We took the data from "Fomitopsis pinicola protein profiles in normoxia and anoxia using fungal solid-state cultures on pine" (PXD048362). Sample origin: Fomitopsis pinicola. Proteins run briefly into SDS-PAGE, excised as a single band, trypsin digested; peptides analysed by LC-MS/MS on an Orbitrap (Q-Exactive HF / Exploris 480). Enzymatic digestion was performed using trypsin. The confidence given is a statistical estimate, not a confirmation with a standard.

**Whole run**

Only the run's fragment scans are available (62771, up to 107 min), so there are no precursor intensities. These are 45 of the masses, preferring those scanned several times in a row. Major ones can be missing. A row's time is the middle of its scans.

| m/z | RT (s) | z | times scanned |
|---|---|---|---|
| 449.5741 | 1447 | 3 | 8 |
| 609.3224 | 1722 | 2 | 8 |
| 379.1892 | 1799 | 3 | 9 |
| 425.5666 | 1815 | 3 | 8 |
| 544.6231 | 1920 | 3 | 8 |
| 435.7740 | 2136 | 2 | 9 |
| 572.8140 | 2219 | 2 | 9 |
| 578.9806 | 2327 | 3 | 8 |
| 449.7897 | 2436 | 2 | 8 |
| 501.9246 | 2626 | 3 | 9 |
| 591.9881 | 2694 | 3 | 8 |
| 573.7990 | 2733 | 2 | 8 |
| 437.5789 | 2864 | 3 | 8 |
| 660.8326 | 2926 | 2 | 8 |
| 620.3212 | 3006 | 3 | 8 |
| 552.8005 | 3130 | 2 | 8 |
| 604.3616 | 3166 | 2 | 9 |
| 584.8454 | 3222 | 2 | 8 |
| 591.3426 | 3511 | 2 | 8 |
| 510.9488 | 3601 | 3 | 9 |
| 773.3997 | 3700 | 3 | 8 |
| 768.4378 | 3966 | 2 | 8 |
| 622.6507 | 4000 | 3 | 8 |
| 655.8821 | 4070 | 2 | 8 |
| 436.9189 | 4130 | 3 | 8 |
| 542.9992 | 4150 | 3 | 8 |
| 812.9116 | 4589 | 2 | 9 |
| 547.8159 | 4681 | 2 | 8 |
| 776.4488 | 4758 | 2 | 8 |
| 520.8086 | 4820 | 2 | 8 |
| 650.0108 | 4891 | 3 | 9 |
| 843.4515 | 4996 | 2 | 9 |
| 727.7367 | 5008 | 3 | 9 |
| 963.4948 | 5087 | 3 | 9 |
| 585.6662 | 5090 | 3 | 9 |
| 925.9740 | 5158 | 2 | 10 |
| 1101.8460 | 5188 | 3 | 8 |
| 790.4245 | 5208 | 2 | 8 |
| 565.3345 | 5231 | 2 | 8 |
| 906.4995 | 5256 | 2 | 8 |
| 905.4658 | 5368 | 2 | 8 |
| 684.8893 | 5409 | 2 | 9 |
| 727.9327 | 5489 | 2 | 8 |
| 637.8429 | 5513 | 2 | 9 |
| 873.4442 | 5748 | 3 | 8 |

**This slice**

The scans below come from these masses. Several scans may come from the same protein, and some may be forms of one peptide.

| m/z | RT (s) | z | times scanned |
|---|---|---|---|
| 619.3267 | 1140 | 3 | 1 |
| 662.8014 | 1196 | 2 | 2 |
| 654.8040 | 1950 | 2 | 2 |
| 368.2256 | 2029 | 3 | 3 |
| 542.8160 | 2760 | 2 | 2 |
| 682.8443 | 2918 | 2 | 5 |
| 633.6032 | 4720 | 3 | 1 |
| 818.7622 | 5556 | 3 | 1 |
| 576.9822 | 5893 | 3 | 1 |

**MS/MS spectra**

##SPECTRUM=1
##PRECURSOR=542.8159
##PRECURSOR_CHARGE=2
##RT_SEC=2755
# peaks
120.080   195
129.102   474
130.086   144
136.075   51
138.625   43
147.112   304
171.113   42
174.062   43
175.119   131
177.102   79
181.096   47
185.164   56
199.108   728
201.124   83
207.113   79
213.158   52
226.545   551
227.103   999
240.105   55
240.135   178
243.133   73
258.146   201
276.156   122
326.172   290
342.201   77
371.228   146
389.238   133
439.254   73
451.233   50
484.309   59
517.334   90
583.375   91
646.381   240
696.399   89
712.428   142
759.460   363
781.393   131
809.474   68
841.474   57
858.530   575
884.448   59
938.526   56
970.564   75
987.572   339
Peak annotations: -
Assignment: no peptide assigned

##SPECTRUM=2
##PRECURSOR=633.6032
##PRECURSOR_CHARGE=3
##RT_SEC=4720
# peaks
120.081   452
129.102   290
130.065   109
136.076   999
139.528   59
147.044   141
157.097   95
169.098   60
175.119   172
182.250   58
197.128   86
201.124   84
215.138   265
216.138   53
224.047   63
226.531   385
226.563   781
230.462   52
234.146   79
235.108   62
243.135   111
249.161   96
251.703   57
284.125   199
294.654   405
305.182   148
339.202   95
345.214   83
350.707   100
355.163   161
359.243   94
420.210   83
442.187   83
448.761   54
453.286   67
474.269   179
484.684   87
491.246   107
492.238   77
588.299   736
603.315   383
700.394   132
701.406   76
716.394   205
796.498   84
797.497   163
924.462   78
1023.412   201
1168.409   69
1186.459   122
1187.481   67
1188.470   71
Peak annotations: -
Assignment: unidentified

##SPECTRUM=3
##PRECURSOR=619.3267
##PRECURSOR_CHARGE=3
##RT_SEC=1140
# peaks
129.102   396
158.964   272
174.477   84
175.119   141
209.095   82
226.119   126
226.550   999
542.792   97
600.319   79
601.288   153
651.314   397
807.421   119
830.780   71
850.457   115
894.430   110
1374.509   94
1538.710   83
Peak annotations: 175.12 is y1, 226.12 is b2-H2O, 651.31 is b6, 894.43 is y7
Assignment: DKAQHAVVLDKPTYDR
Chance of being right: 60%
From: 40S ribosomal protein S25 (FOMPIDRAFT_1022498, S8EII4, Fomitopsis schrenkii), if the peptide is right

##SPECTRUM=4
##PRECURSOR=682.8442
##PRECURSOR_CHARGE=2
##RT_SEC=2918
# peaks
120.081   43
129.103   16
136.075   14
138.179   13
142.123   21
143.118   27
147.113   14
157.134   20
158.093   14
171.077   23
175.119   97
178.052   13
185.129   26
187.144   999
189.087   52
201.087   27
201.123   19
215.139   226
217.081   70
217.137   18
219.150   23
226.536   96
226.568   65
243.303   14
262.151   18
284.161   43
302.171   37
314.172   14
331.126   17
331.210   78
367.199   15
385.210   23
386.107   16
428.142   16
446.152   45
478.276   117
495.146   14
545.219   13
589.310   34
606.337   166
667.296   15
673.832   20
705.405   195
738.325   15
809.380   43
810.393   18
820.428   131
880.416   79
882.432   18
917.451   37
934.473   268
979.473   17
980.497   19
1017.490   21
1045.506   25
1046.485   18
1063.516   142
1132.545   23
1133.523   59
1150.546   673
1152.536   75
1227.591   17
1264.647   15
Peak annotations: 120.08 is immonium F, 158.09 is y1-NH3, 175.12 is y1, 187.14 is a2, 189.09 is int(SE-CO), 201.12 is int(LS), 215.14 is b2, 217.08 is int(SE), 284.16 is b3-H2O, 302.17 is b3, 331.13 is int(SEN), 331.21 is y3, 446.15 is int(SEND), 478.28 is y4, 589.31 is y5-NH3, 606.34 is y5, 673.83 is precursor-H2O++, 705.41 is y6, 820.43 is y7, 917.45 is y8-NH3, 934.47 is y8, 1045.51 is y9-H2O, 1046.49 is y9-NH3, 1063.52 is y9, 1132.55 is y10-H2O, 1133.52 is y10-NH3, 1150.55 is y10
Assignment: TLSENDVQFGVR
Chance of being right: 99%
From: FAD-binding PCMH-type domain-containing protein (FOMPIDRAFT_83615, S8E0Q3, Fomitopsis schrenkii)
Probably co-isolated: LAEAVAAAEAEYR, 2+, precursor 682.35. Ions: 185.13 is b2, 314.17 is b3, 385.21 is b4, 809.38 is y7, 880.42 is y8

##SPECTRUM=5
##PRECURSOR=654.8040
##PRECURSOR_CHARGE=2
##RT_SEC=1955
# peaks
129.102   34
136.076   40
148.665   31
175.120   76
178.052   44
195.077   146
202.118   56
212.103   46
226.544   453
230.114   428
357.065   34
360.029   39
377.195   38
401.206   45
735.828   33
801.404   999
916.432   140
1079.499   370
Peak annotations: 136.08 is immonium Y, 175.12 is y1, 202.12 is a2, 212.10 is b2-H2O, 230.11 is b2, 377.20 is y3, 401.21 is y7++, 801.40 is y7, 916.43 is y8, 1079.50 is y9
Assignment: TQYDPNNVMAR
Chance of being right: 99%
From: FAD-binding PCMH-type domain-containing protein (FOMPIDRAFT_83615, S8E0Q3, Fomitopsis schrenkii)

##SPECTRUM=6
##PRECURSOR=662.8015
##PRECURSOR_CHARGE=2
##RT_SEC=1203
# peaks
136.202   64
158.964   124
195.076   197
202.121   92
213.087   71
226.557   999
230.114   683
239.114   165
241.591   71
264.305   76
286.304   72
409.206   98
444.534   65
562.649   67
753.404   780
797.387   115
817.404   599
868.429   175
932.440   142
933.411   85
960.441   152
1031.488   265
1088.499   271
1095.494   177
Against scan 5, the neutral mass is about 16.00 Da heavier. Recurring here: scan 5's b2. Shifted by that mass, divided by the ion's charge: that scan's y7 to 817.40, y7++ to 409.21, y8 to 932.44, y9 to 1095.49.
Peak annotations: 202.12 is a2, 213.09 is b2-NH3, 230.11 is b2, 409.21 is y7++, 753.40 is y7-CH4SO, 817.40 is y7, 868.43 is y8-CH4SO, 932.44 is y8, 1095.49 is y9
Assignment: TQYDPNNVM(+15.99)AR
Chance of being right: 90%
From: FAD-binding PCMH-type domain-containing protein (FOMPIDRAFT_83615, S8E0Q3, Fomitopsis schrenkii)

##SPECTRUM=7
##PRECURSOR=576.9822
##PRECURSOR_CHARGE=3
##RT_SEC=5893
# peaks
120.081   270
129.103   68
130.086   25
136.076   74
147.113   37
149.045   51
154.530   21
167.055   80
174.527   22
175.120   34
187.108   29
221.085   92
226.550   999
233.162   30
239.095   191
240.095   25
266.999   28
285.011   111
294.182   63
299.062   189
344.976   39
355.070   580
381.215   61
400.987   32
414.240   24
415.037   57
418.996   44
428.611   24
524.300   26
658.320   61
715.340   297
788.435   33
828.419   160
Peak annotations: 120.08 is immonium F, 129.10 is y1-H2O, 130.09 is y1-NH3, 136.08 is immonium Y, 147.11 is y1, 187.11 is b2, 294.18 is y2, 381.22 is y3, 658.32 is y6, 715.34 is y7, 788.44 is b9, 828.42 is y8
Assignment: VSGVGIAGFILGGGYSFK
Chance of being right: 90%
From: FAD-binding PCMH-type domain-containing protein (FOMPIDRAFT_83615, S8E0Q3, Fomitopsis schrenkii)

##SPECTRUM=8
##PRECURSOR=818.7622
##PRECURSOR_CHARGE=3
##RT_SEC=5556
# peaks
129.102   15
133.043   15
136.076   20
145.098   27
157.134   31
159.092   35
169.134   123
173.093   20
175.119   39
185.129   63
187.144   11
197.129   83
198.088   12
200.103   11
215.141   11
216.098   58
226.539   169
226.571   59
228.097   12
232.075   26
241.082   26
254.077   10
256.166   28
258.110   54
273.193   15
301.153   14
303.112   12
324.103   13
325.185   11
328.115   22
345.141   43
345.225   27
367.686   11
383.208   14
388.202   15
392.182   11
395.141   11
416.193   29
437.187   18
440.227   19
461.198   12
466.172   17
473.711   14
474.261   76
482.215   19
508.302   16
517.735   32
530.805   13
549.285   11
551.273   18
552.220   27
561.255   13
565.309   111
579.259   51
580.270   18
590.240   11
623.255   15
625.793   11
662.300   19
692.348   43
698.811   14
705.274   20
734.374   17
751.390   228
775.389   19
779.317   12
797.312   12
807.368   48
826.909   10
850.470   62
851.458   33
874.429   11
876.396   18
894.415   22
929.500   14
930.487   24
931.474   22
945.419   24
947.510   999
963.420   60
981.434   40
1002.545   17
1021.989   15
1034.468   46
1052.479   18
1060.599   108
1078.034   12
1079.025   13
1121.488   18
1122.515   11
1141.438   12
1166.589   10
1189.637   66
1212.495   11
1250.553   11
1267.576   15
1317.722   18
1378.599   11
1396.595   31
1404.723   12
Peak annotations: -
Assignment: none found
Part of the spectrum fits: LAAC(+57.02)YLDSSASQELPVWGYGLR, 3+, precursor 819.40. Ions: 175.12 is y1, 185.13 is b2, 256.17 is b3, 345.23 is y3, 565.31 is y5, 579.26 is b5, 692.35 is b6, 751.39 is y6, 807.37 is b7, 947.51 is y8, 981.43 is b9, 1052.48 is b10, 1060.60 is y9, 1189.64 is y10, 1404.72 is y12

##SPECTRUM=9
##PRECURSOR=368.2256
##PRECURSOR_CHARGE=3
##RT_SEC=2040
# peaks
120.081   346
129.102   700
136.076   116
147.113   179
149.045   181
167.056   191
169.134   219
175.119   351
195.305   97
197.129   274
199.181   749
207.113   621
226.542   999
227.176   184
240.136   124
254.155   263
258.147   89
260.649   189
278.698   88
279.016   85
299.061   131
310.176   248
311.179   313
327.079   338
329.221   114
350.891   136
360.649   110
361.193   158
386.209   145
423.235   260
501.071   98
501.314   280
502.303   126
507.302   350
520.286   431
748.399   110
Peak annotations: 120.08 is immonium F, 169.13 is b3-H2O++, 175.12 is y1, 199.18 is a2, 227.18 is b2, 260.65 is y4++, 423.24 is y3, 520.29 is y4, 748.40 is y6
Assignment: IIKEVPTFR
Chance of being right: 99%
From: 40S ribosomal protein S25 (FOMPIDRAFT_1022498, S8EII4, Fomitopsis schrenkii)

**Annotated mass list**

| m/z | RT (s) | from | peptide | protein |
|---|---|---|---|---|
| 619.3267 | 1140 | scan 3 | DKAQHAVVLDKPTYDR (uncertain) | 40S ribosomal protein S25 (S8EII4), if the peptide is right |
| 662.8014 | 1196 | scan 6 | TQYDPNNVM(+15.99)AR | FAD-binding PCMH-type domain-containing protein (S8E0Q3) |
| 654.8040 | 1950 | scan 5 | TQYDPNNVMAR | FAD-binding PCMH-type domain-containing protein (S8E0Q3) |
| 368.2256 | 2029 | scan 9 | IIKEVPTFR | 40S ribosomal protein S25 (S8EII4) |
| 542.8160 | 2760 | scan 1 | unlabelled | - |
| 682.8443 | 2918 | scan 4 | TLSENDVQFGVR | FAD-binding PCMH-type domain-containing protein (S8E0Q3) |
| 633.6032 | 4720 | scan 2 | unlabelled | - |
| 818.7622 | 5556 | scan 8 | unlabelled | - |
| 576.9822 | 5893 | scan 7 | VSGVGIAGFILGGGYSFK | FAD-binding PCMH-type domain-containing protein (S8E0Q3) |

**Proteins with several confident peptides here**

- Scans 4, 5, 6 and 7: 3 peptides of FAD-binding PCMH-type domain-containing protein (FOMPIDRAFT_83615, S8E0Q3, Fomitopsis schrenkii). These scans cover residues 83-94, 156-173 and 468-478 of its 484 residues.